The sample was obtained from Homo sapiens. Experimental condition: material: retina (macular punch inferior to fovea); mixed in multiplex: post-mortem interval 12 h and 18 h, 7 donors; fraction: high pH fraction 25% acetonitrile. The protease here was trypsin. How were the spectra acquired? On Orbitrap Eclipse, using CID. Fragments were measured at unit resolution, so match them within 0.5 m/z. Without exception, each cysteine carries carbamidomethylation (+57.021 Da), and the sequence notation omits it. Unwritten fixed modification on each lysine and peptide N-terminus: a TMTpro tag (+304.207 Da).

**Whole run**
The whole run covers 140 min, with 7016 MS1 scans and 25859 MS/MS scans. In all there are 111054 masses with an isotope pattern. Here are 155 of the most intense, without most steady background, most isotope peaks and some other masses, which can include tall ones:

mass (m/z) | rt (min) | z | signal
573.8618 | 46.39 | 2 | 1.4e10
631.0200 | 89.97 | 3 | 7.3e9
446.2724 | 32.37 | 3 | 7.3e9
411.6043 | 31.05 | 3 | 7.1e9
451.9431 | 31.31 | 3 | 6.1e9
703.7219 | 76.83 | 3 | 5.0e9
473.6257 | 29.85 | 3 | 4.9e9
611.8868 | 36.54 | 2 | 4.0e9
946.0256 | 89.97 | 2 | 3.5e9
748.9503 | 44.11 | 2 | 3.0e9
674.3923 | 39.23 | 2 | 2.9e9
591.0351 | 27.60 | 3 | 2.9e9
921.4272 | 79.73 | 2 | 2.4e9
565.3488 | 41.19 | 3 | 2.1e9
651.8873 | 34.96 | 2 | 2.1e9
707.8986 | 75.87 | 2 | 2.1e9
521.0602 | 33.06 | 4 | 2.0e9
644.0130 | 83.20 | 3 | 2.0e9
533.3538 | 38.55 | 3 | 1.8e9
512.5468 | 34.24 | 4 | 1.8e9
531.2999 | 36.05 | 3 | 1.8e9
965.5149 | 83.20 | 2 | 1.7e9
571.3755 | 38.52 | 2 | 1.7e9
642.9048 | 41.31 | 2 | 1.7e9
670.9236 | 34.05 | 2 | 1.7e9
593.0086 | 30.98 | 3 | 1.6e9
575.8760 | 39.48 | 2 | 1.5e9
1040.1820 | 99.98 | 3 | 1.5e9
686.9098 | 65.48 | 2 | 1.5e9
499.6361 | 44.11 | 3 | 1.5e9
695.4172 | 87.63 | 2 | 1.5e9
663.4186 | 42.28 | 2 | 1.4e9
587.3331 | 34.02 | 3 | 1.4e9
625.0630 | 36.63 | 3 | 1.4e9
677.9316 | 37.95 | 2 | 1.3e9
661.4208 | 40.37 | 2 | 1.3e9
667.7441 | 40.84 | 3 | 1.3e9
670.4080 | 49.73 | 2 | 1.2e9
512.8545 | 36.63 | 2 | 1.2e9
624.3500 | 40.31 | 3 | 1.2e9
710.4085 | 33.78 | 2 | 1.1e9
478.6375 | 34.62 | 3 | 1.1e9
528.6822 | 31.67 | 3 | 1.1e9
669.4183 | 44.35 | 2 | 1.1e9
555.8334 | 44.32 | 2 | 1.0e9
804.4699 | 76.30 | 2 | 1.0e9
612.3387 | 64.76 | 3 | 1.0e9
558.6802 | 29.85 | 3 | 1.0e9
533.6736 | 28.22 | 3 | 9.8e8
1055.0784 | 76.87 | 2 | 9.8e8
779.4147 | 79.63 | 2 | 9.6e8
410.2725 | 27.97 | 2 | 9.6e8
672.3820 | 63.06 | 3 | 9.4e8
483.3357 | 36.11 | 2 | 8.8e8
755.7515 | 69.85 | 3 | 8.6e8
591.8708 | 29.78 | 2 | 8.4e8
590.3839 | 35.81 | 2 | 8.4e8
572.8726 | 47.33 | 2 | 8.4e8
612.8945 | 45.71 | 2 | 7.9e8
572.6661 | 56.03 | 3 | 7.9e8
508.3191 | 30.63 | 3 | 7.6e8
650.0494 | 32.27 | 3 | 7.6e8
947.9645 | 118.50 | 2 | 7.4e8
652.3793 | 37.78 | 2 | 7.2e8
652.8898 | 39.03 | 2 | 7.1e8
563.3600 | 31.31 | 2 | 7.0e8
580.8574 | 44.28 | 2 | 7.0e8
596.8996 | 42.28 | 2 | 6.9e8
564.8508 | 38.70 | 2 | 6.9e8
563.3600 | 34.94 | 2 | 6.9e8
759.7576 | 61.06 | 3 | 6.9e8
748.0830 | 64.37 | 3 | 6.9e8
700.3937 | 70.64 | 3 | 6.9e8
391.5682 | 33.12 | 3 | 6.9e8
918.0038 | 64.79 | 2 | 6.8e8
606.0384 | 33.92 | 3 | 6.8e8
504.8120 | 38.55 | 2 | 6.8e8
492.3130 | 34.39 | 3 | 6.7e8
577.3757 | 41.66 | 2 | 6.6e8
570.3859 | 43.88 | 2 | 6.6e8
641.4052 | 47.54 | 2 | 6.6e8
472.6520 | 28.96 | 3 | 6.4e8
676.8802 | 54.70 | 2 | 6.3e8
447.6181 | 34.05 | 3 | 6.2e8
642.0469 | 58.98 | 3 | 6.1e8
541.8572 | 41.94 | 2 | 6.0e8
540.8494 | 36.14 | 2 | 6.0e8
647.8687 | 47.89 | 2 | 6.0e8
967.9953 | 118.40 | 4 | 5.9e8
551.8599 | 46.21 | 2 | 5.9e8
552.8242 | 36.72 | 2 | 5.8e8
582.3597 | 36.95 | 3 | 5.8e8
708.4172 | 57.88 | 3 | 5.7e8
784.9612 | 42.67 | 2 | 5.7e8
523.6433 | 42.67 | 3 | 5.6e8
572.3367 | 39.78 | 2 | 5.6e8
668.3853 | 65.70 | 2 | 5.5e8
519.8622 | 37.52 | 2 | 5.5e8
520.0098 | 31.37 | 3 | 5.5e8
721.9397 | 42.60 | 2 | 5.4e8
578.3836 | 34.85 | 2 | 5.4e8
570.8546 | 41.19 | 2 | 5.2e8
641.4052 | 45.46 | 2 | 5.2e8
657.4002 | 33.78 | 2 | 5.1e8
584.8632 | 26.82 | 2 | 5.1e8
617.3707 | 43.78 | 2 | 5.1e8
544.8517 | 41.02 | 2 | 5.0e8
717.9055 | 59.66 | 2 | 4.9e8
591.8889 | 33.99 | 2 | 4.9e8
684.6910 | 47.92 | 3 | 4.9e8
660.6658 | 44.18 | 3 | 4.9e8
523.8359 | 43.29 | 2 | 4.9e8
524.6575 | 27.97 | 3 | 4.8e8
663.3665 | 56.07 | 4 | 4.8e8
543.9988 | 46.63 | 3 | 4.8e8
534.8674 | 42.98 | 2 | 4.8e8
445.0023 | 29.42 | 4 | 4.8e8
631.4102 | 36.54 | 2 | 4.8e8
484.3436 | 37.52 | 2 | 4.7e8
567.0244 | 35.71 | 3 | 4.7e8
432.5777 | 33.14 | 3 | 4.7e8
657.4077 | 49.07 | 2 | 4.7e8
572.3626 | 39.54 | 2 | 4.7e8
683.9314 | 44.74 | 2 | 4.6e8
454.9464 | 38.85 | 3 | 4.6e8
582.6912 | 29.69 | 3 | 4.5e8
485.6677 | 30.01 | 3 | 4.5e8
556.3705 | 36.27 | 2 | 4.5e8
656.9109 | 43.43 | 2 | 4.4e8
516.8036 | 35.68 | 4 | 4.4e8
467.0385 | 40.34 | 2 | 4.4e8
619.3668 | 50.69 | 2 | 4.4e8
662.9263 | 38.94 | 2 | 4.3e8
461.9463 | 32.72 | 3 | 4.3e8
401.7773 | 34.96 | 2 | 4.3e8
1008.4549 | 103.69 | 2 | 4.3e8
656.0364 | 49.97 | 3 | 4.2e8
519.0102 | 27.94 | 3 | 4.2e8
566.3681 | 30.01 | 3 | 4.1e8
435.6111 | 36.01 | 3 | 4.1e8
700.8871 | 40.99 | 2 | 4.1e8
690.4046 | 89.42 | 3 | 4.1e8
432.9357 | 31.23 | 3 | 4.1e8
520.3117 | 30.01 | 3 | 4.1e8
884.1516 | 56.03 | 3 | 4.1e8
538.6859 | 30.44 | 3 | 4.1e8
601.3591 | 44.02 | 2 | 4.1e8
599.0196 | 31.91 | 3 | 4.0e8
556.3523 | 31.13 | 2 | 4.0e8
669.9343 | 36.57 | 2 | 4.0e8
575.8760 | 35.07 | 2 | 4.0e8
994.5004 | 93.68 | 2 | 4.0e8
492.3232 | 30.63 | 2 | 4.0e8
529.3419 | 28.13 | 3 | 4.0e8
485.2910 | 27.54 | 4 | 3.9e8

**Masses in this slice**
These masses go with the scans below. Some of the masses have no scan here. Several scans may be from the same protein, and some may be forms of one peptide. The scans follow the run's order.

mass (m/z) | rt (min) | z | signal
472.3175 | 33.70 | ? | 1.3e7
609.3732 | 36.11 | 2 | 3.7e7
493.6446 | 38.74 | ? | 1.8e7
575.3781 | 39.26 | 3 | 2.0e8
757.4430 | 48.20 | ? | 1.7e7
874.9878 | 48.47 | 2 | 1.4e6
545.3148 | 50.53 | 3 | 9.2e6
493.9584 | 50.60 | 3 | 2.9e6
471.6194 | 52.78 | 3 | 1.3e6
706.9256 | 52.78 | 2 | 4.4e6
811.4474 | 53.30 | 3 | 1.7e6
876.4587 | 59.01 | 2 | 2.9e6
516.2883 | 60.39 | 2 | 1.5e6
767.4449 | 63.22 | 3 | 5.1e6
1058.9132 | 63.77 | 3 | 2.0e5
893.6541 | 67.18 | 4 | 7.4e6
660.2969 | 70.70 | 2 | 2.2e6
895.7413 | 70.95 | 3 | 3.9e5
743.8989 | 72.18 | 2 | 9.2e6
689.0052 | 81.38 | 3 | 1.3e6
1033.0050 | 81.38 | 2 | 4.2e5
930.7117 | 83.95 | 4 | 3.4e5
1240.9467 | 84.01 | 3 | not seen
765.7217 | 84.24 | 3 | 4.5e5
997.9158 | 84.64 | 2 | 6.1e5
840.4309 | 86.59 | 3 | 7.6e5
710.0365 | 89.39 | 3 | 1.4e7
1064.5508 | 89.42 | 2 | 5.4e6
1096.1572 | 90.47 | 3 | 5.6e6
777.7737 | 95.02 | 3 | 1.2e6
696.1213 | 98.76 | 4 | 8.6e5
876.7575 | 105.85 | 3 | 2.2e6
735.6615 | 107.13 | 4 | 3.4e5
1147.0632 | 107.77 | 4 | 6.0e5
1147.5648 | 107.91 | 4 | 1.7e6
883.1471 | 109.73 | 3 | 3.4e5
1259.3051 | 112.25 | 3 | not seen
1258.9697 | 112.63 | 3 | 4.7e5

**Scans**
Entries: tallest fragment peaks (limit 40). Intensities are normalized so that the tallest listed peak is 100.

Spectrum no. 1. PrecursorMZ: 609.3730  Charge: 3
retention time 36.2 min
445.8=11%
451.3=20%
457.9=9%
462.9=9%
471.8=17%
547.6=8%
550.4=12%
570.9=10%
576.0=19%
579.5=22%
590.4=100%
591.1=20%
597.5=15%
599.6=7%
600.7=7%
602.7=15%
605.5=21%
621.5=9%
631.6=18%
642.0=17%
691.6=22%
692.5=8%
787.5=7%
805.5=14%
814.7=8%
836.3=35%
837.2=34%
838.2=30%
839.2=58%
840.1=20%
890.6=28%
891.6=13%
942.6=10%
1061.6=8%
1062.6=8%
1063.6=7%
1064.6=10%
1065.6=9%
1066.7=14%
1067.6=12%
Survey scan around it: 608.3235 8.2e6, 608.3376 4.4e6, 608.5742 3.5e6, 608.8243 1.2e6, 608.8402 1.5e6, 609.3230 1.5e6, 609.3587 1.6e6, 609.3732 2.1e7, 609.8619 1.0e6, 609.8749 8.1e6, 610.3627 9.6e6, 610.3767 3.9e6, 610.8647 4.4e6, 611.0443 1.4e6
Rank 1: no confident match

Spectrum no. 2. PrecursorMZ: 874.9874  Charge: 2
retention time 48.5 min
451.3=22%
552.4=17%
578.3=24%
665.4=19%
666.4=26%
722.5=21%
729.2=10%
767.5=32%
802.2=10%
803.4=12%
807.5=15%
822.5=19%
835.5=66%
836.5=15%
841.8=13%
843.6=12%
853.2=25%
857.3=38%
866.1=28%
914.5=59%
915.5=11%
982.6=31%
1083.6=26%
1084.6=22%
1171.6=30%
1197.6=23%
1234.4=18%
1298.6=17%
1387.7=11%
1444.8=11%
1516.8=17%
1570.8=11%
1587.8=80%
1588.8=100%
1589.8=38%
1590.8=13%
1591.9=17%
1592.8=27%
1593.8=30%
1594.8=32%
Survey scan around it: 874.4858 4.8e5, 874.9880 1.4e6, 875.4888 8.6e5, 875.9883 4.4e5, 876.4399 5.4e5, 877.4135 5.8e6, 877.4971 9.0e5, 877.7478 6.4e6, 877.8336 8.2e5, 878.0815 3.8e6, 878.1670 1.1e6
Rank 1: GSESGIFTNTK [0.99]
Source protein: Fibrinogen alpha chain (FGA, P02671)
Annotation: 835.5 -> b6; 914.5 -> y5; 767.5 -> y4; 982.6 -> b7; 1171.6 -> y8; 866.1 -> parent-H2O²⁺; 666.4 -> y3; 1083.6 -> b8; 578.3 -> b3; 1197.6 -> b9; 451.3 -> y1; 1084.6 -> y7; 722.5 -> b5; 665.4 -> b4; 552.4 -> y2; 1298.6 -> b10; 807.5 -> a6; 836.5 -> b6 isotope; 915.5 -> y5 isotope; 1387.7 -> y10

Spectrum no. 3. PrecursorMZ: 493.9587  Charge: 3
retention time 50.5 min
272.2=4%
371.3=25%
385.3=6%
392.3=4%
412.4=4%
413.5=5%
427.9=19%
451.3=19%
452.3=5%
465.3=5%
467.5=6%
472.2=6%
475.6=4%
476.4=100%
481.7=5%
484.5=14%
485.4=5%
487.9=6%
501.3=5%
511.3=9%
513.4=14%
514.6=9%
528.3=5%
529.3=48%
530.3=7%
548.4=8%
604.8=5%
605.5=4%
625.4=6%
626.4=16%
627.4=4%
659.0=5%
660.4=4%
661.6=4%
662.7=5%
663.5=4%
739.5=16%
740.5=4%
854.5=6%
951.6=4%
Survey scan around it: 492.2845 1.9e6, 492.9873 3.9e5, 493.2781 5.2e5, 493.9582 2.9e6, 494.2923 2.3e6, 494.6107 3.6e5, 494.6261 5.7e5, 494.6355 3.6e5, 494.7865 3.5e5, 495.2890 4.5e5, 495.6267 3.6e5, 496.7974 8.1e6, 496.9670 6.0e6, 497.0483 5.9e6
Rank 1: SHPDLLQLPR [0.99]
Source protein: Inverted formin-2 (INF2, Q27J81)
Annotation: 476.4 -> y8²⁺; 529.3 -> b2; 371.3 -> b4²⁺; 427.9 -> y7²⁺ or b5²⁺; 626.4 -> b3 or y5; 739.5 -> y6; 513.4 -> y4; 484.5 -> b6²⁺; 511.3 -> b2-H2O; 548.4 -> b7²⁺; 530.3 -> b2 isotope; 385.3 -> y3; 604.8 -> b8²⁺; 501.3 -> a2; 740.5 -> y6 isotope; 951.6 -> y8; 272.2 -> y2; 392.3 -> b1

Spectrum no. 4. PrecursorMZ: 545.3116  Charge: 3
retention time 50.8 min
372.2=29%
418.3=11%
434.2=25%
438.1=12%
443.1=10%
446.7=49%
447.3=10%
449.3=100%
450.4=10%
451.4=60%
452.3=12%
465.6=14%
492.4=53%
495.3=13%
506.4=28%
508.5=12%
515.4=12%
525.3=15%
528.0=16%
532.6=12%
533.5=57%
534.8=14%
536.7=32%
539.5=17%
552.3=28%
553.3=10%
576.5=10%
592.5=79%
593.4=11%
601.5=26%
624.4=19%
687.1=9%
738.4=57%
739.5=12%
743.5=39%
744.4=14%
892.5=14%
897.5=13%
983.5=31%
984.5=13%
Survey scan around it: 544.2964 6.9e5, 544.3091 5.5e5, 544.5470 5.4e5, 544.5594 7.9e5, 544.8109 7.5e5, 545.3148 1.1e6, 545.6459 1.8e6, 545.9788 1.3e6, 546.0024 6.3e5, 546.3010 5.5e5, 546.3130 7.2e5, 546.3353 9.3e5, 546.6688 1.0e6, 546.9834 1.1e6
Rank 1: not identified

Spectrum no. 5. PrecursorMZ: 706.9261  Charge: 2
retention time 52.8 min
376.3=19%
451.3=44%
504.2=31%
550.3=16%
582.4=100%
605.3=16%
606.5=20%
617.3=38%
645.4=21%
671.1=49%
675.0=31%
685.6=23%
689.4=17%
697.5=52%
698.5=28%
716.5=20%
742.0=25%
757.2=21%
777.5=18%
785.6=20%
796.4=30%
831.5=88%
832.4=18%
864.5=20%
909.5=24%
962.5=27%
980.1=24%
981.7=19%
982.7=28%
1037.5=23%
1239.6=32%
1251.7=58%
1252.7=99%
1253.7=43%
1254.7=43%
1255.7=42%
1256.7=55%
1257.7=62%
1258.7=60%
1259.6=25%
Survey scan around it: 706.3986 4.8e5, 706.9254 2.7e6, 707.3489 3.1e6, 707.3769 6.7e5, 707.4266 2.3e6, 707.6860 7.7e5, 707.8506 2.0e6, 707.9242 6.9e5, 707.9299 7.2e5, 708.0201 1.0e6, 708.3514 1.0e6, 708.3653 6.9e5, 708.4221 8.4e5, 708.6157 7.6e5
Rank 1: AQLVDMK [0.99]
Source protein: Fibrinogen alpha chain (FGA, P02671)
Annotation: 582.4 -> y2; 831.5 -> b5; 451.3 -> y1; 617.3 -> b3; 504.2 -> b2; 796.4 -> y4; 962.5 -> b6; 909.5 -> y5; 1037.5 -> y6; 716.5 -> b4; 376.3 -> b1; 832.4 -> b5 isotope

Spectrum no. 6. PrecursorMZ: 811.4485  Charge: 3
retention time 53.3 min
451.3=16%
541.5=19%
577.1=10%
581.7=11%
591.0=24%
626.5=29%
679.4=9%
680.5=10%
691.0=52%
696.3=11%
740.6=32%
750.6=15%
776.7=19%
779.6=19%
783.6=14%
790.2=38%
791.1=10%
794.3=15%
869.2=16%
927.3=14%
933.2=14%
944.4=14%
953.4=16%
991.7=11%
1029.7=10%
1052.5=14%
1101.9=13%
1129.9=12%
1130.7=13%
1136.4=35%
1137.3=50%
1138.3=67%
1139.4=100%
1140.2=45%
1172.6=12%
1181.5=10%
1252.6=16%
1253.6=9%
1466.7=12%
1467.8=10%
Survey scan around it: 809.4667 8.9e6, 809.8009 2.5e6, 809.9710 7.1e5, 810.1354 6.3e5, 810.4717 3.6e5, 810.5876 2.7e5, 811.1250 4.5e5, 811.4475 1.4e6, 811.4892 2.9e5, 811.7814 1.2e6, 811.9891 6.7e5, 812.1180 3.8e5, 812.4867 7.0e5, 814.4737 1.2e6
Rank 1: KVSASVAEVQEQYTER [0.99]
Source protein: Inverted formin-2 (INF2, Q27J81)
Annotation: 691.0 -> b8²⁺; 740.6 -> b9²⁺; 626.5 -> b7²⁺ or y10²⁺; 591.0 -> b6²⁺; 541.5 -> b5²⁺; 953.4 -> y7; 1252.6 -> y10; 869.2 -> b11²⁺; 1052.5 -> y8; 933.2 -> b12²⁺; 1129.9 -> b15²⁺; 696.3 -> y5; 1181.5 -> y9; 1253.6 -> y10 isotope

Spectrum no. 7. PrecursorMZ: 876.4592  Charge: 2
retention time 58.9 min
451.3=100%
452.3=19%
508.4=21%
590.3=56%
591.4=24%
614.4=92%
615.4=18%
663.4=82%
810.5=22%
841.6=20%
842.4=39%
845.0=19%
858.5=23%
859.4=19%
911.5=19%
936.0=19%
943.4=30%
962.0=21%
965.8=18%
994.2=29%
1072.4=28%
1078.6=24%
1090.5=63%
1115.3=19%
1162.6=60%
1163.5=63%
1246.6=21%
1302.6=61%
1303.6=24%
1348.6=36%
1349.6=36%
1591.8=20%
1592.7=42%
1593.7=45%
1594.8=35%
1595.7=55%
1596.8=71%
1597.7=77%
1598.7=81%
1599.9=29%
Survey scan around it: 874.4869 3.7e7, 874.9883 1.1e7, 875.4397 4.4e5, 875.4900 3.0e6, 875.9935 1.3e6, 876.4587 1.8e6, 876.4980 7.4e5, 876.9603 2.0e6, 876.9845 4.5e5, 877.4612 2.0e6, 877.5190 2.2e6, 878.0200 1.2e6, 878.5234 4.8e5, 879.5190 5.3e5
Rank 1: VSSGEMMVGGLAPGR [0.60]
Source protein: Glial fibrillary acidic protein (GFAP, P14136), if the peptide is right
Annotation: 1349.6 -> y14 isotope; 1348.6 -> y14

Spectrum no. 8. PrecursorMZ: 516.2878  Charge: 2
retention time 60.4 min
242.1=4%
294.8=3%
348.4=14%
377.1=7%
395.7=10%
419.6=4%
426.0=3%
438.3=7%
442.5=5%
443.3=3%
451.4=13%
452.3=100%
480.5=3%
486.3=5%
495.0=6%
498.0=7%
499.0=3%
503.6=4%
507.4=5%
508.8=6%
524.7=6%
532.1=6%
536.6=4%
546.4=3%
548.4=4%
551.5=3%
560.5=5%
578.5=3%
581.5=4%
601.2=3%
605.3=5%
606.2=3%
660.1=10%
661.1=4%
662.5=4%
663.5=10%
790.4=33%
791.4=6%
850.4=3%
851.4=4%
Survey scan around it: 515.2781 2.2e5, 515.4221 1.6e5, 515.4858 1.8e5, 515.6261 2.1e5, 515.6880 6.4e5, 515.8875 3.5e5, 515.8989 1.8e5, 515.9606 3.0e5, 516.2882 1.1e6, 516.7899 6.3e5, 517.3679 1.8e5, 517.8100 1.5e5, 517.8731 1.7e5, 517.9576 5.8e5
Rank 1: unknown

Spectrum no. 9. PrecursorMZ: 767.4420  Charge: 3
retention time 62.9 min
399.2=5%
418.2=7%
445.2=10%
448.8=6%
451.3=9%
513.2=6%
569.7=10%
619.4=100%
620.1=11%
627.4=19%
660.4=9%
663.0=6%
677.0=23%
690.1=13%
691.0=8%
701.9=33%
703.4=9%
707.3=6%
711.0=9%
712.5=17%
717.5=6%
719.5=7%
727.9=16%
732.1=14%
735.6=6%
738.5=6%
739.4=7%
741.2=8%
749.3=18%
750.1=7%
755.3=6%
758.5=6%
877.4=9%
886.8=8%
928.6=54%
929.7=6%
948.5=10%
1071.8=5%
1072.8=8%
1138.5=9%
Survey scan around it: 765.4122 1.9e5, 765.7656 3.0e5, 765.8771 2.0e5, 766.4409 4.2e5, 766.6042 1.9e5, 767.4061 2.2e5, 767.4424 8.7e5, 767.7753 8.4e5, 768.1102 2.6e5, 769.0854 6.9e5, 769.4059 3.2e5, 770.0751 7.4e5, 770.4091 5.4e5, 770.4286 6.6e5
Rank 1: QQVHVELDVAKPDLT [0.99]
Source protein: Glial fibrillary acidic protein (GFAP, P14136)
Annotation: 619.4 -> b11³⁺; 928.6 -> b11²⁺; 677.0 -> b9²⁺; 627.4 -> b8²⁺; 712.5 -> b10²⁺; 727.9 -> b14³⁺; 690.1 -> b13³⁺; 948.5 -> y6; 569.7 -> b7²⁺; 445.2 -> y4; 1138.5 -> b7; 660.4 -> b3; 703.4 -> y10²⁺ or b10-H2O²⁺; 877.4 -> y5; 513.2 -> b6²⁺; 448.8 -> b5²⁺; 399.2 -> b4²⁺

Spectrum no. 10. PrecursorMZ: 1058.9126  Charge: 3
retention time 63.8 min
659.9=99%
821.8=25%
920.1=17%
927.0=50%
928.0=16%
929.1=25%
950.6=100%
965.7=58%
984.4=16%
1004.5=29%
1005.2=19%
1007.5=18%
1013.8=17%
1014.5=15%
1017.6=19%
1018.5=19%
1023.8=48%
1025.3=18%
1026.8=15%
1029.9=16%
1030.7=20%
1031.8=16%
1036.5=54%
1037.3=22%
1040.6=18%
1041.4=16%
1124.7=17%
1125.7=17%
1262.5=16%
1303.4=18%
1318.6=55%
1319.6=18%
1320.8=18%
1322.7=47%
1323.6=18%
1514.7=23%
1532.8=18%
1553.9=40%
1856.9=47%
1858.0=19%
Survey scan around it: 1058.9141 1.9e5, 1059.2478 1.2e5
Rank 1: AALGPPAGTGGPAPLQPVPPTPAQTEQPPR [0.60]
Source protein: DNA-binding protein SMUBP-2 (IGHMBP2, P38935), if the peptide is right
Annotation: 659.9 -> y12²⁺; 1318.6 -> y12; 927.0 -> y17²⁺; 1322.7 -> b13; 1856.9 -> b18; 929.1 -> b18²⁺; 821.8 -> y15²⁺ or b16-H2O²⁺; 1514.7 -> y14; 1030.7 -> y20-H2O²⁺; 1017.6 -> b20-H2O²⁺ or b20-NH3²⁺; 1858.0 -> b18 isotope; 1532.8 -> b15; 1319.6 -> y12 isotope; 1323.6 -> b13 isotope; 1040.6 -> b9; 920.1 -> b18-H2O²⁺; 1124.7 -> y10

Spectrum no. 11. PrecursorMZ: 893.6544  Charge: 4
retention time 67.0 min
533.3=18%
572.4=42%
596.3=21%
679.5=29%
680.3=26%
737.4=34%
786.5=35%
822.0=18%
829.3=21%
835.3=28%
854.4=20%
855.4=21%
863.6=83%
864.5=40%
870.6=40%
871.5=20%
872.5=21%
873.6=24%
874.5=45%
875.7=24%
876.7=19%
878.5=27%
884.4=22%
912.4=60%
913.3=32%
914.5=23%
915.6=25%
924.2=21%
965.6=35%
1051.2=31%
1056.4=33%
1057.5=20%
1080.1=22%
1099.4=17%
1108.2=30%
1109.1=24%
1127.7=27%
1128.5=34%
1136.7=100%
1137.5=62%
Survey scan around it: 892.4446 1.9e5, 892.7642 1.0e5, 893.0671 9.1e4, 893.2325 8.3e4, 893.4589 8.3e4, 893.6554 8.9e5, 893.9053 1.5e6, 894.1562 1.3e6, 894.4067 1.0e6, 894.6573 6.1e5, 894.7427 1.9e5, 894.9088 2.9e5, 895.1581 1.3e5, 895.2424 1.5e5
Rank 1: GGNFGFGDSRGGGGNFGPGPGSN[+0.9840]FRGGSDGYGSGR selected as M+1 [0.60]; alternatively GGNFGFGDSRGGGGN[+0.9840]FGPGPGSNFRGGSDGYGSGR selected as M+1 [0.25]
Source protein: Heterogeneous nuclear ribonucleoproteins A2/B1 (HNRNPA2B1, P22626)
Annotation (first sequence): 1136.7 -> y25²⁺; 863.6 -> y18²⁺; 912.4 -> y10; 965.6 -> y20²⁺; 786.5 -> y16²⁺; 737.4 -> b5; 1056.4 -> b8; 913.3 -> y10 isotope; 1051.2 -> y22²⁺; 1108.2 -> y24²⁺; 884.4 -> b6; 855.4 -> y9; 596.3 -> y6; 1057.5 -> b8 isotope; 533.3 -> b3

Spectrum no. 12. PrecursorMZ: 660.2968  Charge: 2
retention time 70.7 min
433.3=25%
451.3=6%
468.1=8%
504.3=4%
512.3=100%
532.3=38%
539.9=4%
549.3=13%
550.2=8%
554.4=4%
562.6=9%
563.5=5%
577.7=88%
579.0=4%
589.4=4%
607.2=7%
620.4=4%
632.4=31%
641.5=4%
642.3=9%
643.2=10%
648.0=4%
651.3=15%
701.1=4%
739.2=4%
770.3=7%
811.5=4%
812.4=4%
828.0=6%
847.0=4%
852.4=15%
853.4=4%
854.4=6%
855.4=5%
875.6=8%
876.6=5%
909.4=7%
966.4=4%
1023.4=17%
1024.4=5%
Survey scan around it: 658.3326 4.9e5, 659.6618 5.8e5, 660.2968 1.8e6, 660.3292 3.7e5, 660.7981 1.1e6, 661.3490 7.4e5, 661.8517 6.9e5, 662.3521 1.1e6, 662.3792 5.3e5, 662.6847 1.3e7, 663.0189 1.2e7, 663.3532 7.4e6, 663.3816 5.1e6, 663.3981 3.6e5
Rank 1: GGMGGGMGGGMF [0.99]
Source protein: 60 kDa heat shock protein, mitochondrial (HSPD1, P10809)
Annotation: 532.3 -> b3-H2O; 1023.4 -> b10; 651.3 -> parent-H2O²⁺; 852.4 -> b7; 468.1 -> y5; 550.2 -> b3; 770.3 -> y9; 909.4 -> b8; 607.2 -> b4; 1024.4 -> b10 isotope; 966.4 -> b9; 853.4 -> b7 isotope; 589.4 -> b4-H2O

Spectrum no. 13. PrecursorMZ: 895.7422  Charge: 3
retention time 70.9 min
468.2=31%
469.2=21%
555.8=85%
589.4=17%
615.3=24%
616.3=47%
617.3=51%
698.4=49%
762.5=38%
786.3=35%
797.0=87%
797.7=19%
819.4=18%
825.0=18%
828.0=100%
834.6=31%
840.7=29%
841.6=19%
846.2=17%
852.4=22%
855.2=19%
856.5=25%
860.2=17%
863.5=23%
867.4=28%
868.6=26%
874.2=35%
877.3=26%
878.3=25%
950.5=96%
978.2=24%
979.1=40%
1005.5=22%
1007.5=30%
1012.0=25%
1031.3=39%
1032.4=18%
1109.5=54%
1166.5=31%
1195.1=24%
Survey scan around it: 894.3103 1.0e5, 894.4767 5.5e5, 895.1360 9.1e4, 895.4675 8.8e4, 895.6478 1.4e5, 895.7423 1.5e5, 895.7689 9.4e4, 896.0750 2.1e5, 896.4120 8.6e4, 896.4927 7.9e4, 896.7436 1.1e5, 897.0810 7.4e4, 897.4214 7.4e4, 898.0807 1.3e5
Rank 1: EEKDPGMGAMGGMGGGM[+15.9949]GGGMF [0.98]
Source protein: 60 kDa heat shock protein, mitochondrial (HSPD1, P10809)
Annotation: 828.0 -> b10²⁺; 950.5 -> b13²⁺; 555.8 -> b4²⁺; 1109.5 -> b17²⁺; 698.4 -> b7²⁺; 979.1 -> b14²⁺; 1031.3 -> y12; 762.5 -> b9²⁺; 786.3 -> y9; 1166.5 -> b19²⁺; 468.2 -> y5; 1007.5 -> b15²⁺; 856.5 -> b11²⁺; 1195.1 -> b20²⁺; 615.3 -> y6; 1032.4 -> y12 isotope

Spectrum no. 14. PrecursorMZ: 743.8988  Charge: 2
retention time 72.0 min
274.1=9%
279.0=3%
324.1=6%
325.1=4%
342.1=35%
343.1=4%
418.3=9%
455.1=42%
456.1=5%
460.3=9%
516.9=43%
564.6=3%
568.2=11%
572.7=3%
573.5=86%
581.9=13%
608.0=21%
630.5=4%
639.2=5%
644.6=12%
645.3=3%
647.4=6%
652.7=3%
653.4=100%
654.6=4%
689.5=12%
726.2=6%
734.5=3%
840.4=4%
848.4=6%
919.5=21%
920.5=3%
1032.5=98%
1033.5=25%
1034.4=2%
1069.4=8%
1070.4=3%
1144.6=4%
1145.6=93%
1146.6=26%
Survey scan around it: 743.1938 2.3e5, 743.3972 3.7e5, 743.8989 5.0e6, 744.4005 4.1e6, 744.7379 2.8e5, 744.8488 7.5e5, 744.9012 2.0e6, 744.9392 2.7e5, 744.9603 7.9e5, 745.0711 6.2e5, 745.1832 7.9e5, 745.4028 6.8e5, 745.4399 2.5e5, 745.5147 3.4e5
Rank 1: ITQSNAILCY [0.99]
Source protein: Glutathione S-transferase Mu 1 (GSTM1, P09488) (or a close relative)
Annotation: 1032.5 -> b7; 1145.6 -> b8; 455.1 -> y3; 342.1 -> y2; 1146.6 -> b8 isotope; 1033.5 -> b7 isotope; 919.5 -> b6; 568.2 -> y4; 418.3 -> b1; 1069.4 -> y9; 647.4 -> b3; 848.4 -> b5; 639.2 -> y5; 456.1 -> y3 isotope; 840.4 -> y7; 920.5 -> b6 isotope; 734.5 -> b4; 1070.4 -> y9 isotope

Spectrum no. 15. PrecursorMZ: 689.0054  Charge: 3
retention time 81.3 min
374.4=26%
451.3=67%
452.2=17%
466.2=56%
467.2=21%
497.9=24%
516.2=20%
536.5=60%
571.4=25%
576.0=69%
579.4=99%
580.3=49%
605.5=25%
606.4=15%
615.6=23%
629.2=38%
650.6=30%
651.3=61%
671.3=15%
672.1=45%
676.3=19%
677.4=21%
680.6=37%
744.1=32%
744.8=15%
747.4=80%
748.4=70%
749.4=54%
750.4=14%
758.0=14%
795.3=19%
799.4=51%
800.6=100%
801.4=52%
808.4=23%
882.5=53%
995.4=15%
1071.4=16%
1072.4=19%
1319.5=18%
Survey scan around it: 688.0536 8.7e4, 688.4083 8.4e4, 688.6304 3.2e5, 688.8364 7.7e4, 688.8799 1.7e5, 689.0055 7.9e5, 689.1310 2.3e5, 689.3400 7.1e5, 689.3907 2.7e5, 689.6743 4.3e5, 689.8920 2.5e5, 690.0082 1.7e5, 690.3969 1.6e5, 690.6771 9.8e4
Rank 1: FLDDFESCPALYQR [0.99]
Source protein: Gamma-glutamylaminecyclotransferase (GGACT, Q9BVM4)
Annotation: 800.6 -> b11²⁺; 579.4 -> y4; 747.4 -> y6; 466.2 -> y3; 580.3 -> y4 isotope; 680.6 -> b3; 744.1 -> b10²⁺; 650.6 -> y5; 374.4 -> y6²⁺; 497.9 -> y8²⁺; 467.2 -> y3 isotope; 795.3 -> b4; 1071.4 -> b6

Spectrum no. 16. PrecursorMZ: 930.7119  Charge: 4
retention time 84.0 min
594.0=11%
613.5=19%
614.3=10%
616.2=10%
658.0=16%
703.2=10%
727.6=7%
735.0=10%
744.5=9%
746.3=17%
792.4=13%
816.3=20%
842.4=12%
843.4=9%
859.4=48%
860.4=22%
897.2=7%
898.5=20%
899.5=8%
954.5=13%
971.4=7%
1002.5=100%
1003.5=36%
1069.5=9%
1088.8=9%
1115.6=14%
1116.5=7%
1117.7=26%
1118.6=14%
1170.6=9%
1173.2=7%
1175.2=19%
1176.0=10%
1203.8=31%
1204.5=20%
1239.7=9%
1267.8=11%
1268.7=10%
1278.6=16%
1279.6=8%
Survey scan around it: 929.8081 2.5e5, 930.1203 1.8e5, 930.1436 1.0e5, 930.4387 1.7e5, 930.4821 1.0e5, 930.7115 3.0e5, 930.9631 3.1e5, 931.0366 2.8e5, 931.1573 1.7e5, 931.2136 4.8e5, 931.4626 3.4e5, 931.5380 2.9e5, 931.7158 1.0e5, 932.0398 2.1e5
Rank 1: SPPWAGAGGTGAGDPILDPGLGLGPGQASASSPDDGGR [0.90]
Source protein: Protein phosphatase 1 regulatory subunit 3F (PPP1R3F, Q6ZSY5)
Annotation: 1002.5 -> b19-H2O²⁺ or y11-NH3; 1203.8 -> y26²⁺; 1117.7 -> y24²⁺; 1204.5 -> y13; 898.5 -> y20²⁺; 1175.2 -> y25²⁺; 1267.8 -> y28²⁺; 616.2 -> y6; 703.2 -> y7; 1069.5 -> y23²⁺; 971.4 -> b7

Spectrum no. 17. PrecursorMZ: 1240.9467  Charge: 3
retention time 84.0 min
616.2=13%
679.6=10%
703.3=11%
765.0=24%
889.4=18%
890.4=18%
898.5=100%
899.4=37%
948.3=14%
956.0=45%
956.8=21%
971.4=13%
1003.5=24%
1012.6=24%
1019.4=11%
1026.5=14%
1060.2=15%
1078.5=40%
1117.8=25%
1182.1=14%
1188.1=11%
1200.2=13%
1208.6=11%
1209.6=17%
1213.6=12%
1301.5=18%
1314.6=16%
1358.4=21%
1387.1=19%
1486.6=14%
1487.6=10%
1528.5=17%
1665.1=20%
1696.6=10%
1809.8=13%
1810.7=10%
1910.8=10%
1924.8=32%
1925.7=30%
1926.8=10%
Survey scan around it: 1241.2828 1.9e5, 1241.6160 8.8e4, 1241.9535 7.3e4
Rank 1: SPPWAGAGGTGAGDPILDPGLGLGPGQASASSPDDGGR selected as M+1 [0.90]
Source protein: Protein phosphatase 1 regulatory subunit 3F (PPP1R3F, Q6ZSY5)
Annotation: 898.5 -> y20²⁺; 956.0 -> y21²⁺; 1924.8 -> b18; 1925.7 -> b18 isotope; 1117.8 -> y24²⁺; 1012.6 -> y22²⁺; 765.0 -> y17²⁺; 1003.5 -> y22-H2O²⁺; 1358.4 -> y15; 1665.1 -> y37²⁺; 1387.1 -> b28²⁺; 1301.5 -> y14; 889.4 -> y20-H2O²⁺; 1528.5 -> y17; 1314.6 -> b12; 948.3 -> y10; 1182.1 -> b23²⁺; 1486.6 -> b14; 1809.8 -> b17; 616.2 -> y6; 971.4 -> b7; 703.3 -> y7; 1019.4 -> y11; 1910.8 -> y21; 1487.6 -> b14 isotope; 1810.7 -> b17 isotope; 1696.6 -> b16; 679.6 -> y15²⁺

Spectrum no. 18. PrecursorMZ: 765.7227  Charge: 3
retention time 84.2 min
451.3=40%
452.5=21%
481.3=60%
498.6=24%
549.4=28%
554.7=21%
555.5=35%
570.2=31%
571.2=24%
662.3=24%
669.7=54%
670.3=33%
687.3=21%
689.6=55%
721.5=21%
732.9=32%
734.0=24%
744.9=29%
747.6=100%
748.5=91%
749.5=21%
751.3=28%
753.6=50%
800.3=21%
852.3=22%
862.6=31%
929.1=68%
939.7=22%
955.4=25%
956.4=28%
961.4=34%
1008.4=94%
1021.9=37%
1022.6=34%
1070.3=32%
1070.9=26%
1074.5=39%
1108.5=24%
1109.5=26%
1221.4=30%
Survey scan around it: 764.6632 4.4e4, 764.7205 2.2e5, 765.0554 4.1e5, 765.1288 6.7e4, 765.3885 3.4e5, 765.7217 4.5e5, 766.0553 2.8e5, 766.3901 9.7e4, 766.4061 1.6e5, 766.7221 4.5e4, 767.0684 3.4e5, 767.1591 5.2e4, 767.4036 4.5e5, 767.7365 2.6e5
Rank 1: EDLNQGILQQFEHWPH [0.99]
Source protein: Tudor domain-containing protein 7 (TDRD7, Q8NHU6)
Annotation: 929.1 -> b13²⁺; 1074.5 -> b7; 1021.9 -> b14²⁺; 961.4 -> b6; 1070.3 -> b15²⁺; 1221.4 -> y9; 549.4 -> b2; 751.3 -> y12-H2O²⁺; 1108.5 -> y8; 662.3 -> b3; 852.3 -> y6; 554.7 -> y8²⁺; 687.3 -> y5-H2O or y11-H2O²⁺

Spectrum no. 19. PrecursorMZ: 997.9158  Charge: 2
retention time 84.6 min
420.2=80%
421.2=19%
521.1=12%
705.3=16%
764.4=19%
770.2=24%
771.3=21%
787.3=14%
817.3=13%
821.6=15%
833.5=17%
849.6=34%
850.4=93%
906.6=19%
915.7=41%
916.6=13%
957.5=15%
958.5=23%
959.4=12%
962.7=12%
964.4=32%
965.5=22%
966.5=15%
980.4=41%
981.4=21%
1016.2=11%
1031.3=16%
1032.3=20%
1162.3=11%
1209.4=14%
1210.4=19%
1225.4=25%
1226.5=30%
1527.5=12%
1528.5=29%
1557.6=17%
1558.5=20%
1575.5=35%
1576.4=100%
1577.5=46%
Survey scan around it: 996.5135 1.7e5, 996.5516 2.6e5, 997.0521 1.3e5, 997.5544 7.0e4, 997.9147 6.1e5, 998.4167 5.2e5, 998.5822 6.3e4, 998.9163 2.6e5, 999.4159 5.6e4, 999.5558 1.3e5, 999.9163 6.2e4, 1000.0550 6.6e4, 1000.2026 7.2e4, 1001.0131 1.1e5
Rank 1: DPGMGAMGGM[+15.9949]GGGMGGGMF [0.45]; alternatively DPGMGAM[+15.9949]GGMGGGMGGGMF [0.35]
Source protein: 60 kDa heat shock protein, mitochondrial (HSPD1, P10809)
Annotation (first sequence): 420.2 -> b1; 1575.5 -> y18; 964.4 -> b7; 1225.4 -> b10; 770.2 -> y9; 965.5 -> b7 isotope; 421.2 -> b1 isotope; 833.5 -> b6; 1557.6 -> y18-H2O; 705.3 -> b4; 1031.3 -> y12; 1527.5 -> b14; 1162.3 -> y13

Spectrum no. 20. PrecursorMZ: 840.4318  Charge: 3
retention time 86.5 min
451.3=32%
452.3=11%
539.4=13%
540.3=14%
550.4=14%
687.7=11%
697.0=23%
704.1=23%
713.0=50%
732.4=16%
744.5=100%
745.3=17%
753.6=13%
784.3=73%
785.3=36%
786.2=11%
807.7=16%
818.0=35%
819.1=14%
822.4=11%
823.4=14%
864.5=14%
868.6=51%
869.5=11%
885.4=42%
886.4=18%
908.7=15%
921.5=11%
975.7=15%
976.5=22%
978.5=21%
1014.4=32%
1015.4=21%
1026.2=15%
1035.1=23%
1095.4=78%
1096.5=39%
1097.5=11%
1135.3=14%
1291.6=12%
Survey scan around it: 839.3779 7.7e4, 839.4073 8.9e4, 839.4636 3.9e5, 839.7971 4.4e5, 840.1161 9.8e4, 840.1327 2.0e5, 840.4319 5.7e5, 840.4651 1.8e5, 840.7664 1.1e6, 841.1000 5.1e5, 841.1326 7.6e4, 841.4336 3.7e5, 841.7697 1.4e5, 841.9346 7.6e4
Rank 1: AVAGEFSEPVTLETPAFM[+15.9949]FR [0.90]
Source protein: Fibronectin type III and SPRY domain-containing protein 1 (FSD1, Q9BTV5)
Annotation: 744.5 -> b12-H2O²⁺; 1095.4 -> b8; 784.3 -> y6; 868.6 -> b14²⁺; 713.0 -> y12²⁺; 885.4 -> y7; 1096.5 -> b8 isotope; 785.3 -> y6 isotope; 818.0 -> b13²⁺; 1014.4 -> y8; 697.0 -> b11²⁺; 978.5 -> y17-H2O²⁺; 1015.4 -> y8 isotope; 886.4 -> y7 isotope; 732.4 -> b5; 1026.2 -> b17²⁺; 753.6 -> b12²⁺; 1291.6 -> b10

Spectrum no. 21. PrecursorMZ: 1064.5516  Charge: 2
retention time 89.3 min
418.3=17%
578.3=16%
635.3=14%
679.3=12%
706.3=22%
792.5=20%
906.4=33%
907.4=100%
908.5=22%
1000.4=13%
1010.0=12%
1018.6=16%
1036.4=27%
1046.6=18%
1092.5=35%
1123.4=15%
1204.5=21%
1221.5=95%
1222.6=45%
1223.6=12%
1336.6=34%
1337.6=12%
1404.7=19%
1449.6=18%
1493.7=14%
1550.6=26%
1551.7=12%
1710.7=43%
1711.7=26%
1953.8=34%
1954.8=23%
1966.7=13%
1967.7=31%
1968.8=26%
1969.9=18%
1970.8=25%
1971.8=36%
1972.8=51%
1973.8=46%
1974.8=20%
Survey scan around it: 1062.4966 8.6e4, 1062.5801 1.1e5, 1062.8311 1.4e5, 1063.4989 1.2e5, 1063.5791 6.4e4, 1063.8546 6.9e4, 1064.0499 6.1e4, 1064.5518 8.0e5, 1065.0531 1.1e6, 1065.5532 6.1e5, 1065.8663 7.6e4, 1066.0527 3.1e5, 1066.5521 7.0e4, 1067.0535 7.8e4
Rank 1: LCTLDESVSLATMIDR [0.99]
Source protein: NIF3-like protein 1 (NIF3L1, Q9GZT8)
Annotation: 907.4 -> b5; 1221.5 -> y11; 1710.7 -> y15; 1092.5 -> y10; 1953.8 -> b15; 1336.6 -> y12; 906.4 -> y8; 1036.4 -> b6; 1550.6 -> y14; 1711.7 -> y15 isotope; 1954.8 -> b15 isotope; 908.5 -> b5 isotope; 706.3 -> y6; 1204.5 -> b8-H2O or y11-NH3; 792.5 -> b4; 1404.7 -> b10-H2O; 1449.6 -> y13; 418.3 -> b1; 578.3 -> b2; 1123.4 -> b7; 635.3 -> y5; 1493.7 -> b11; 679.3 -> b3; 1551.7 -> y14 isotope; 1337.6 -> y12 isotope

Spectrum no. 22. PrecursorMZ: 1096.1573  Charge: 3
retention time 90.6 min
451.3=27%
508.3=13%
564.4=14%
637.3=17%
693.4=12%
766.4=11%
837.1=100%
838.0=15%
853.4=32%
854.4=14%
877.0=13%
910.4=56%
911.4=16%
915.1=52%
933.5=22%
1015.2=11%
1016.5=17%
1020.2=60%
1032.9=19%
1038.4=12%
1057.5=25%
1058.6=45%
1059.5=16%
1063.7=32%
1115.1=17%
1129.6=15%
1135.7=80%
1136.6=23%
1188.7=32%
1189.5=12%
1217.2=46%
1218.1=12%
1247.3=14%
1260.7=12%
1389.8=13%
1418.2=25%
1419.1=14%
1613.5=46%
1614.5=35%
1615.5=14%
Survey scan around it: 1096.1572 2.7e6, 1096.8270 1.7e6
Rank 1: no confident match

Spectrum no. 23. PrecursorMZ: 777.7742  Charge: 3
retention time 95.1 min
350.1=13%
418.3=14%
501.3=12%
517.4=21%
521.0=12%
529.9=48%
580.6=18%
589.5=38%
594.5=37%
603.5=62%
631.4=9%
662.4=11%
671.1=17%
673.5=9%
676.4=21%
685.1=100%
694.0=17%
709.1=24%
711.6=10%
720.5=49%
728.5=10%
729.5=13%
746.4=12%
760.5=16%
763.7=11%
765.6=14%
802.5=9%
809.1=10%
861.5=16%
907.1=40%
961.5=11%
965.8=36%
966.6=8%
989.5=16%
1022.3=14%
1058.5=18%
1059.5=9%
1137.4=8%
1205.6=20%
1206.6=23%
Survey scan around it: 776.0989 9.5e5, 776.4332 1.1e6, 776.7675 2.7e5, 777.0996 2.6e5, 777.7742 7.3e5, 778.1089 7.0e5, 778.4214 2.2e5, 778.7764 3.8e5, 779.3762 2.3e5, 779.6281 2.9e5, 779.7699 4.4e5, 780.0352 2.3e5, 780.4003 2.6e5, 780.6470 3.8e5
Rank 1: VIIAEDVDGEALSTLVLNR [0.60]
Source protein: 60 kDa heat shock protein, mitochondrial (HSPD1, P10809), if the peptide is right
Annotation: 685.1 -> y13-H2O²⁺; 907.1 -> b15-H2O²⁺; 965.8 -> b16²⁺; 709.1 -> b11²⁺; 517.4 -> b2; 694.0 -> y13²⁺; 1022.3 -> b17²⁺; 765.6 -> b12²⁺; 501.3 -> y4; 809.1 -> b13²⁺; 673.5 -> b10²⁺ or a4; 802.5 -> y7

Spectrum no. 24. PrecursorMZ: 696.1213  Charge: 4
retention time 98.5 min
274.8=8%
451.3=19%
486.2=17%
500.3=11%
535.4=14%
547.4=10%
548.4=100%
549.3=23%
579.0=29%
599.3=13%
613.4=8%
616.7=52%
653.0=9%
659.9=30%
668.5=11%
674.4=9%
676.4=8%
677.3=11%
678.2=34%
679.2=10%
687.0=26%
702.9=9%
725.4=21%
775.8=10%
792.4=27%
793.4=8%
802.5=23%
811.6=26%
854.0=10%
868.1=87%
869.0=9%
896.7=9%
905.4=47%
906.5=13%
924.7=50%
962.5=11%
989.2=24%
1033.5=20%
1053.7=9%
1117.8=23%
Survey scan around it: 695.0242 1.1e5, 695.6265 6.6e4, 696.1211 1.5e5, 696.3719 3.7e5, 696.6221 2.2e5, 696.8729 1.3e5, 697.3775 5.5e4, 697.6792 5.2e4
Rank 1: unknown

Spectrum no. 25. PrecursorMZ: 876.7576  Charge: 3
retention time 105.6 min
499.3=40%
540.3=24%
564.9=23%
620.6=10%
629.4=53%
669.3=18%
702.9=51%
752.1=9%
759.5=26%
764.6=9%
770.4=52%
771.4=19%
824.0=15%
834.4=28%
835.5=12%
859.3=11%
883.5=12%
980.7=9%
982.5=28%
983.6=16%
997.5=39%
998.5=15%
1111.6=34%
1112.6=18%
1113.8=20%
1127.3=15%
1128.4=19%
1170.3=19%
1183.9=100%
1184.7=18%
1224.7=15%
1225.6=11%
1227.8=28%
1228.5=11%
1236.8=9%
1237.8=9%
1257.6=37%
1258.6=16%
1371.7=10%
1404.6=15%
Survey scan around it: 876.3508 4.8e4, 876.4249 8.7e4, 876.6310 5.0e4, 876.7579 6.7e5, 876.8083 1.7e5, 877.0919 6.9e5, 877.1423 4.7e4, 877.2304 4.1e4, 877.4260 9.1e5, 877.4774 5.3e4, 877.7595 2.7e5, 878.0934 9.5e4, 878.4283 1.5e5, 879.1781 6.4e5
Rank 1: NGDENYMEFLEVLTEHLDR [0.99]
Source protein: Solute carrier family 12 member 5 (SLC12A5, Q9H2X9)
Annotation: 629.4 -> b8²⁺; 770.4 -> y6; 702.9 -> b9²⁺; 499.3 -> b6²⁺; 997.5 -> b6; 1257.6 -> b8; 1111.6 -> y9; 834.4 -> b5; 982.5 -> y8; 1227.8 -> b18²⁺; 759.5 -> b10²⁺; 540.3 -> y4; 564.9 -> b7²⁺; 1113.8 -> b16²⁺; 771.4 -> y6 isotope; 1170.3 -> b17²⁺; 1128.4 -> b7; 669.3 -> y5; 1112.6 -> y9 isotope; 1258.6 -> b8 isotope; 983.6 -> y8 isotope; 998.5 -> b6 isotope; 1404.6 -> b9; 824.0 -> b11²⁺; 1224.7 -> y10; 835.5 -> b5 isotope; 883.5 -> y7; 1225.6 -> y10 isotope; 1371.7 -> y11; 980.7 -> b14²⁺

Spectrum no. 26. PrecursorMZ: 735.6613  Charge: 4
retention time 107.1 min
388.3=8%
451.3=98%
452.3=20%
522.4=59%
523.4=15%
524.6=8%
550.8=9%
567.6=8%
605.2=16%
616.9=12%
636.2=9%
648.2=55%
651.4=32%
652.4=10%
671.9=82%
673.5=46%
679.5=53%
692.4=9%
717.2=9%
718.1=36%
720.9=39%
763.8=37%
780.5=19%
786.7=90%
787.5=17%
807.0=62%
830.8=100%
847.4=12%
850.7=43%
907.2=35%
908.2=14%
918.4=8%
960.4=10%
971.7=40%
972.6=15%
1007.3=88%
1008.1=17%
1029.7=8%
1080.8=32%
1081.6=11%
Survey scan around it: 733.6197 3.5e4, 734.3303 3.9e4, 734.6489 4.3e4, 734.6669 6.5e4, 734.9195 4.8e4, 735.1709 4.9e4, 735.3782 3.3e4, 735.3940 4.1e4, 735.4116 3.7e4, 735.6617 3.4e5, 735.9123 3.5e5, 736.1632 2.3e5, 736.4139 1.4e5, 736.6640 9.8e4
Rank 1: LRDLEDADLLIQLEAFEEAK [0.99]
Source protein: Inverted formin-2 (INF2, Q27J81)
Annotation: 451.3 -> y1; 786.7 -> b11²⁺; 1007.3 -> b15²⁺; 522.4 -> y2; 673.5 -> b9²⁺; 850.7 -> b12²⁺; 971.7 -> b14²⁺; 907.2 -> b13²⁺; 1080.8 -> b16²⁺; 651.4 -> y3; 452.3 -> y1 isotope; 780.5 -> y4; 523.4 -> y2 isotope; 616.9 -> b8²⁺; 652.4 -> y3 isotope; 1029.7 -> b6-NH3

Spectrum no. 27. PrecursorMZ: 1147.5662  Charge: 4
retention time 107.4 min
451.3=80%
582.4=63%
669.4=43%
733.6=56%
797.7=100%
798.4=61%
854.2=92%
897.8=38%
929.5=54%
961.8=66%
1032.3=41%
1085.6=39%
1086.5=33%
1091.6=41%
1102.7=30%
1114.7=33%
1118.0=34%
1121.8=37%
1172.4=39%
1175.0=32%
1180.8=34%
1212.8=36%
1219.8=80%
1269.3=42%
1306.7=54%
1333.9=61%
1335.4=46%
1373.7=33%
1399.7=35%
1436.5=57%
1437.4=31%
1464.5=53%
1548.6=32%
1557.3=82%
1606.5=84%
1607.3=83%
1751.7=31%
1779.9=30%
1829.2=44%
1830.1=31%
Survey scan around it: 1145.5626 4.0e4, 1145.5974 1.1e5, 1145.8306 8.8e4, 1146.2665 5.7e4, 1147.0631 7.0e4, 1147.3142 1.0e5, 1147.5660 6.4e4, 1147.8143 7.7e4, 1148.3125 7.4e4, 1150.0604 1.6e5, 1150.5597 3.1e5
Rank 1: FRPASDN[+0.9840]PYLQLSQEEEDLEMESVVTTSGVMESMK selected as M+1 [0.55]; alternatively FRPASDNPYLQLSQEEEDLEMESVVTTSGVMESMK selected as M+2 [0.15]; alternatively FRPASDNPYLQ[+0.9840]LSQEEEDLEMESVVTTSGVMESMK selected as M+1 [0.10]; alternatively FRPASDNPYLQLSQ[+0.9840]EEEDLEMESVVTTSGVMESMK selected as M+1 [0.10]
Source protein: Protein GPR107 (GPR107, Q5VW38)
Annotation (first sequence): 1557.3 -> b24²⁺; 451.3 -> y1; 582.4 -> y2; 798.4 -> y4; 929.5 -> y5; 1464.5 -> b22²⁺; 1829.2 -> b30²⁺; 669.4 -> y3; 1085.6 -> y7; 1399.7 -> b21²⁺; 1086.5 -> y7 isotope; 1751.7 -> b28²⁺; 1779.9 -> b29²⁺

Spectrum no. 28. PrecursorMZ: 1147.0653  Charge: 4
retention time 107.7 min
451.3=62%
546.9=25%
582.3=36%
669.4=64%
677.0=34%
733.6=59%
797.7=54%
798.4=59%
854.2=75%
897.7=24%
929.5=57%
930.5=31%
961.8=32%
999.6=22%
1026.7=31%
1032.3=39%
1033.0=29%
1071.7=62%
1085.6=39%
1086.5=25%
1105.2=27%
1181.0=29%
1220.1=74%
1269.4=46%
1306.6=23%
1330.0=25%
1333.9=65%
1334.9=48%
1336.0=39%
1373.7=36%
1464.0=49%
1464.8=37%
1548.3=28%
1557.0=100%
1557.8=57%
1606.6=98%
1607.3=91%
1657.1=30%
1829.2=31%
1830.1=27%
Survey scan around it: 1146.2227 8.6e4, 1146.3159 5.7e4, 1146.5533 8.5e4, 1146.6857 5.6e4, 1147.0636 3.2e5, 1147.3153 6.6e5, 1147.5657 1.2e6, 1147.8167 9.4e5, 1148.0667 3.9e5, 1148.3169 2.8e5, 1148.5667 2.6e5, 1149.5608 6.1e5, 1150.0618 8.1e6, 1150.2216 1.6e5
Rank 1: FRPASDNPYLQLSQEEEDLEMESVVTTSGVMESMK [0.99]
Source protein: Protein GPR107 (GPR107, Q5VW38)
Annotation: 1557.0 -> b24²⁺; 1606.6 -> b25²⁺; 854.2 -> b12²⁺; 1333.9 -> b20²⁺; 669.4 -> y3; 451.3 -> y1; 798.4 -> y4; 733.6 -> b10²⁺; 929.5 -> y5; 797.7 -> b11²⁺; 1464.0 -> b22²⁺; 1269.4 -> b19²⁺; 1085.6 -> y7; 582.3 -> y2; 677.0 -> b9²⁺; 961.8 -> b14²⁺; 930.5 -> y5 isotope; 1829.2 -> b30²⁺; 1657.1 -> b26²⁺; 1086.5 -> y7 isotope; 546.9 -> b7²⁺; 897.7 -> b13²⁺

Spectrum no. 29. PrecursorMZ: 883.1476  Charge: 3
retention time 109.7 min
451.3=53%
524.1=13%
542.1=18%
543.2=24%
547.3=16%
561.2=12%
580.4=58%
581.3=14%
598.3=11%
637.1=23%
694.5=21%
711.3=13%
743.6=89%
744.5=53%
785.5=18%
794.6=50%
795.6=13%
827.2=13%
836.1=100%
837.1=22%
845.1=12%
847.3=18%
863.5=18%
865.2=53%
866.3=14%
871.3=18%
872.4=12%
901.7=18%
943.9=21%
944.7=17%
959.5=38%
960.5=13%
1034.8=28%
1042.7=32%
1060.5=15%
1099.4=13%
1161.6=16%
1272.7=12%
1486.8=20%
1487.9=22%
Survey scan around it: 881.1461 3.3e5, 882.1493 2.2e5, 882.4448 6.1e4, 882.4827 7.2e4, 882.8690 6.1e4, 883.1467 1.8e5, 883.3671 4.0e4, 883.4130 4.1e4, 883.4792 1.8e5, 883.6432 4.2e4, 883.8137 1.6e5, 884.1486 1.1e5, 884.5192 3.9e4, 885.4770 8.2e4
Rank 1: IQEIIEQ[+0.9840]LDVTTSEYEK [0.60]; alternatively IQ[+0.9840]EIIEQLDVTTSEYEK [0.35]
Source protein: 60 kDa heat shock protein, mitochondrial (HSPD1, P10809)
Annotation (first sequence): 836.1 -> b12-H2O²⁺; 743.6 -> y3; 580.4 -> y2; 744.5 -> y3 isotope; 451.3 -> y1; 865.2 -> y12-H2O²⁺; 794.6 -> b11²⁺; 959.5 -> y5; 1042.7 -> y15-H2O²⁺ or y6-H2O; 1034.8 -> b15²⁺; 637.1 -> b8²⁺; 1487.9 -> b10 isotope; 694.5 -> b9²⁺; 1486.8 -> b10; 901.7 -> b5; 785.5 -> b11-H2O²⁺; 1161.6 -> y7; 1060.5 -> y6; 581.3 -> y2 isotope; 1099.4 -> b16²⁺; 960.5 -> y5 isotope; 1272.7 -> b8; 845.1 -> b12²⁺

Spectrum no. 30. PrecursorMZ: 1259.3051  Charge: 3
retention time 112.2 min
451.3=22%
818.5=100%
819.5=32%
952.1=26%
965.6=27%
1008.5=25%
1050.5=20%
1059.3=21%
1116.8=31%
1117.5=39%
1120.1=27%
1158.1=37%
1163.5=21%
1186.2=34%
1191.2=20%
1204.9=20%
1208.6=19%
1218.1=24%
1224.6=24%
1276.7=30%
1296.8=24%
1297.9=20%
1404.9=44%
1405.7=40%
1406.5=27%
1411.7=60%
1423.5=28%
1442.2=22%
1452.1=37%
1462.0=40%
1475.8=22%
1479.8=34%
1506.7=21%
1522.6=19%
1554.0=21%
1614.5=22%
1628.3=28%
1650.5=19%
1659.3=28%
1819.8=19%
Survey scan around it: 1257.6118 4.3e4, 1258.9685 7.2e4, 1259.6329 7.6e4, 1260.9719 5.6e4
Rank 1: ALESSEELLETANQTLQAMDSEDFPQAAK selected as M+1 [0.55]; alternatively ALESSEELLETAN[+0.9840]QTLQAMDSEDFPQAAK [0.20]; alternatively ALESSEELLETANQTLQ[+0.9840]AMDSEDFPQAAK [0.05]; alternatively ALESSEELLETANQ[+0.9840]TLQAMDSEDFPQAAK [0.05]
Source protein: Fibronectin type III and SPRY domain-containing protein 1 (FSD1, Q9BTV5)
Annotation (first sequence): 818.5 -> y5; 1411.7 -> y10; 1117.5 -> b18²⁺; 819.5 -> y5 isotope; 1276.7 -> b9; 965.6 -> y6; 952.1 -> b15-H2O²⁺; 1008.5 -> b16-H2O²⁺; 1296.8 -> y9; 451.3 -> y1; 1163.5 -> b8; 1506.7 -> b11; 1050.5 -> b7; 1297.9 -> y9 isotope; 1819.8 -> b14

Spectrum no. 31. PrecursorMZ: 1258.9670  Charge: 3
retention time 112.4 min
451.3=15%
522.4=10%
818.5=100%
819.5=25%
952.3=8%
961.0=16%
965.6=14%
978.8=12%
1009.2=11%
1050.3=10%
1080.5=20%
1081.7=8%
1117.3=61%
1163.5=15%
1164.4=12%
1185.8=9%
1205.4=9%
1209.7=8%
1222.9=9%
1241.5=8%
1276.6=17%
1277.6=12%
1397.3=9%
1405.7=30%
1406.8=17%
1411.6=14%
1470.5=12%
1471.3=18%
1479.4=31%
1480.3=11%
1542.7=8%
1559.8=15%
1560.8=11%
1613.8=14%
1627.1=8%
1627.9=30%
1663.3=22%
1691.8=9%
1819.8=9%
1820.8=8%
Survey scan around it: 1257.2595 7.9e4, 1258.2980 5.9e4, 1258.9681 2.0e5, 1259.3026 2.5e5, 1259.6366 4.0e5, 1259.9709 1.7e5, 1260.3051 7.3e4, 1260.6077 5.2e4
Rank 1: ALESSEELLETANQTLQAMDSEDFPQAAK [0.99]
Source protein: Fibronectin type III and SPRY domain-containing protein 1 (FSD1, Q9BTV5)
Annotation: 818.5 -> y5; 1117.3 -> b18²⁺; 1479.4 -> b24²⁺; 1405.7 -> b10; 819.5 -> y5 isotope; 1080.5 -> y7; 1276.6 -> b9; 1406.8 -> b10 isotope; 961.0 -> b15²⁺; 1559.8 -> b12-H2O; 1163.5 -> b8; 451.3 -> y1; 1613.8 -> y12; 1411.6 -> y10; 965.6 -> y6; 978.8 -> y15²⁺; 1277.6 -> b9 isotope; 1164.4 -> b8 isotope; 1560.8 -> b12-H2O isotope; 522.4 -> y2; 1819.8 -> b14; 1691.8 -> b13; 1185.8 -> y19²⁺; 1209.7 -> y8; 1820.8 -> b14 isotope; 952.3 -> b15-H2O²⁺; 1627.1 -> b27²⁺; 1542.7 -> y11

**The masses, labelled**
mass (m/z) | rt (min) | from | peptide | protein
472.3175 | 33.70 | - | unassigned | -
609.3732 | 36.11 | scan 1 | unassigned | -
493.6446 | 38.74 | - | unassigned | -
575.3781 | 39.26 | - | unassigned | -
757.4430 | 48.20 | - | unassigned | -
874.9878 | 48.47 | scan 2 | GSESGIFTNTK | FGA
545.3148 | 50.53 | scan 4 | unassigned | -
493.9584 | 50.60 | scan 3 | SHPDLLQLPR | INF2
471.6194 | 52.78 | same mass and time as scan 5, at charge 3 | AQLVDMK | FGA
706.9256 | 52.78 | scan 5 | AQLVDMK | FGA
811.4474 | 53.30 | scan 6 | KVSASVAEVQEQYTER | INF2
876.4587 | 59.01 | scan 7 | VSSGEMMVGGLAPGR (uncertain) | GFAP, if the peptide is right
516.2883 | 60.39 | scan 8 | unassigned | -
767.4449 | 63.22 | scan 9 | QQVHVELDVAKPDLT | GFAP
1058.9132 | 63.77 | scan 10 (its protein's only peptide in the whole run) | AALGPPAGTGGPAPLQPVPPTPAQTEQPPR (uncertain) | IGHMBP2, if the peptide is right (rests on one peptide)
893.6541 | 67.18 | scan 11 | GGNFGFGDSRGGGGNFGPGPGSN[+0.9840]FRGGSDGYGSGR selected as M+1 (uncertain) | HNRNPA2B1
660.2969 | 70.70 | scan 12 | GGMGGGMGGGMF | HSPD1
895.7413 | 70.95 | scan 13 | EEKDPGMGAMGGMGGGM[+15.9949]GGGMF | HSPD1
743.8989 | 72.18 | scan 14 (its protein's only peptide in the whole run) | ITQSNAILCY | GSTM1 (or a close relative) (rests on one peptide)
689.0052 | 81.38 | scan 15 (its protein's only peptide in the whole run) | FLDDFESCPALYQR | GGACT (rests on one peptide)
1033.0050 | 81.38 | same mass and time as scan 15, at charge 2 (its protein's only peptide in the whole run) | FLDDFESCPALYQR | GGACT (rests on one peptide)
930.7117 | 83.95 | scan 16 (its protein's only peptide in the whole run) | SPPWAGAGGTGAGDPILDPGLGLGPGQASASSPDDGGR | PPP1R3F (rests on one peptide)
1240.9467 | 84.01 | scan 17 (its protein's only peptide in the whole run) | SPPWAGAGGTGAGDPILDPGLGLGPGQASASSPDDGGR selected as M+1 | PPP1R3F (rests on one peptide)
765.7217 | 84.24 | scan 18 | EDLNQGILQQFEHWPH | TDRD7
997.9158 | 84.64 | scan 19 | DPGMGAMGGM[+15.9949]GGGMGGGMF (site uncertain) | HSPD1
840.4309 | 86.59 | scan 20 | AVAGEFSEPVTLETPAFM[+15.9949]FR | FSD1
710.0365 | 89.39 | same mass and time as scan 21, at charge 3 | LCTLDESVSLATMIDR | NIF3L1
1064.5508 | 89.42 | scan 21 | LCTLDESVSLATMIDR | NIF3L1
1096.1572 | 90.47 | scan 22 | unassigned | -
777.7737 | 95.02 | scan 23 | VIIAEDVDGEALSTLVLNR (uncertain) | HSPD1, if the peptide is right
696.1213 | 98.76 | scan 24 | unassigned | -
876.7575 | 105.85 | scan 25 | NGDENYMEFLEVLTEHLDR | SLC12A5
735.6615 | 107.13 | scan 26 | LRDLEDADLLIQLEAFEEAK | INF2
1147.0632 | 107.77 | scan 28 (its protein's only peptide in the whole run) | FRPASDNPYLQLSQEEEDLEMESVVTTSGVMESMK | GPR107 (rests on one peptide)
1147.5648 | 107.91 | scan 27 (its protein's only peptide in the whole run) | FRPASDN[+0.9840]PYLQLSQEEEDLEMESVVTTSGVMESMK selected as M+1 (uncertain) | GPR107 (rests on one peptide)
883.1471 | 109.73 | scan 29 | IQEIIEQ[+0.9840]LDVTTSEYEK (site uncertain) | HSPD1
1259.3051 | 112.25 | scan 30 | ALESSEELLETANQTLQAMDSEDFPQAAK selected as M+1 (uncertain) | FSD1
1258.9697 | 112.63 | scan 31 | ALESSEELLETANQTLQAMDSEDFPQAAK | FSD1

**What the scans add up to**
- Scans 2 and 5: 2 peptides of Fibrinogen alpha chain (FGA, P02671). These scans cover residues 161-167 and 548-558 of its 866 residues.
- Scans 3, 6 and 26: 3 peptides of Inverted formin-2 (INF2, Q27J81). These scans cover residues 233-252, 811-820 and 853-868 of its 1249 residues.
- Scans 12, 13, 19 and 29: 4 peptides of 60 kDa heat shock protein, mitochondrial (HSPD1, P10809). These scans cover residues 371-387 and 552-573 of its 573 residues. Scan 23 may belong here too.
- Scans 20, 30 and 31: 2 peptides of Fibronectin type III and SPRY domain-containing protein 1 (FSD1, Q9BTV5). These scans cover residues 90-118 and 252-271 of its 496 residues.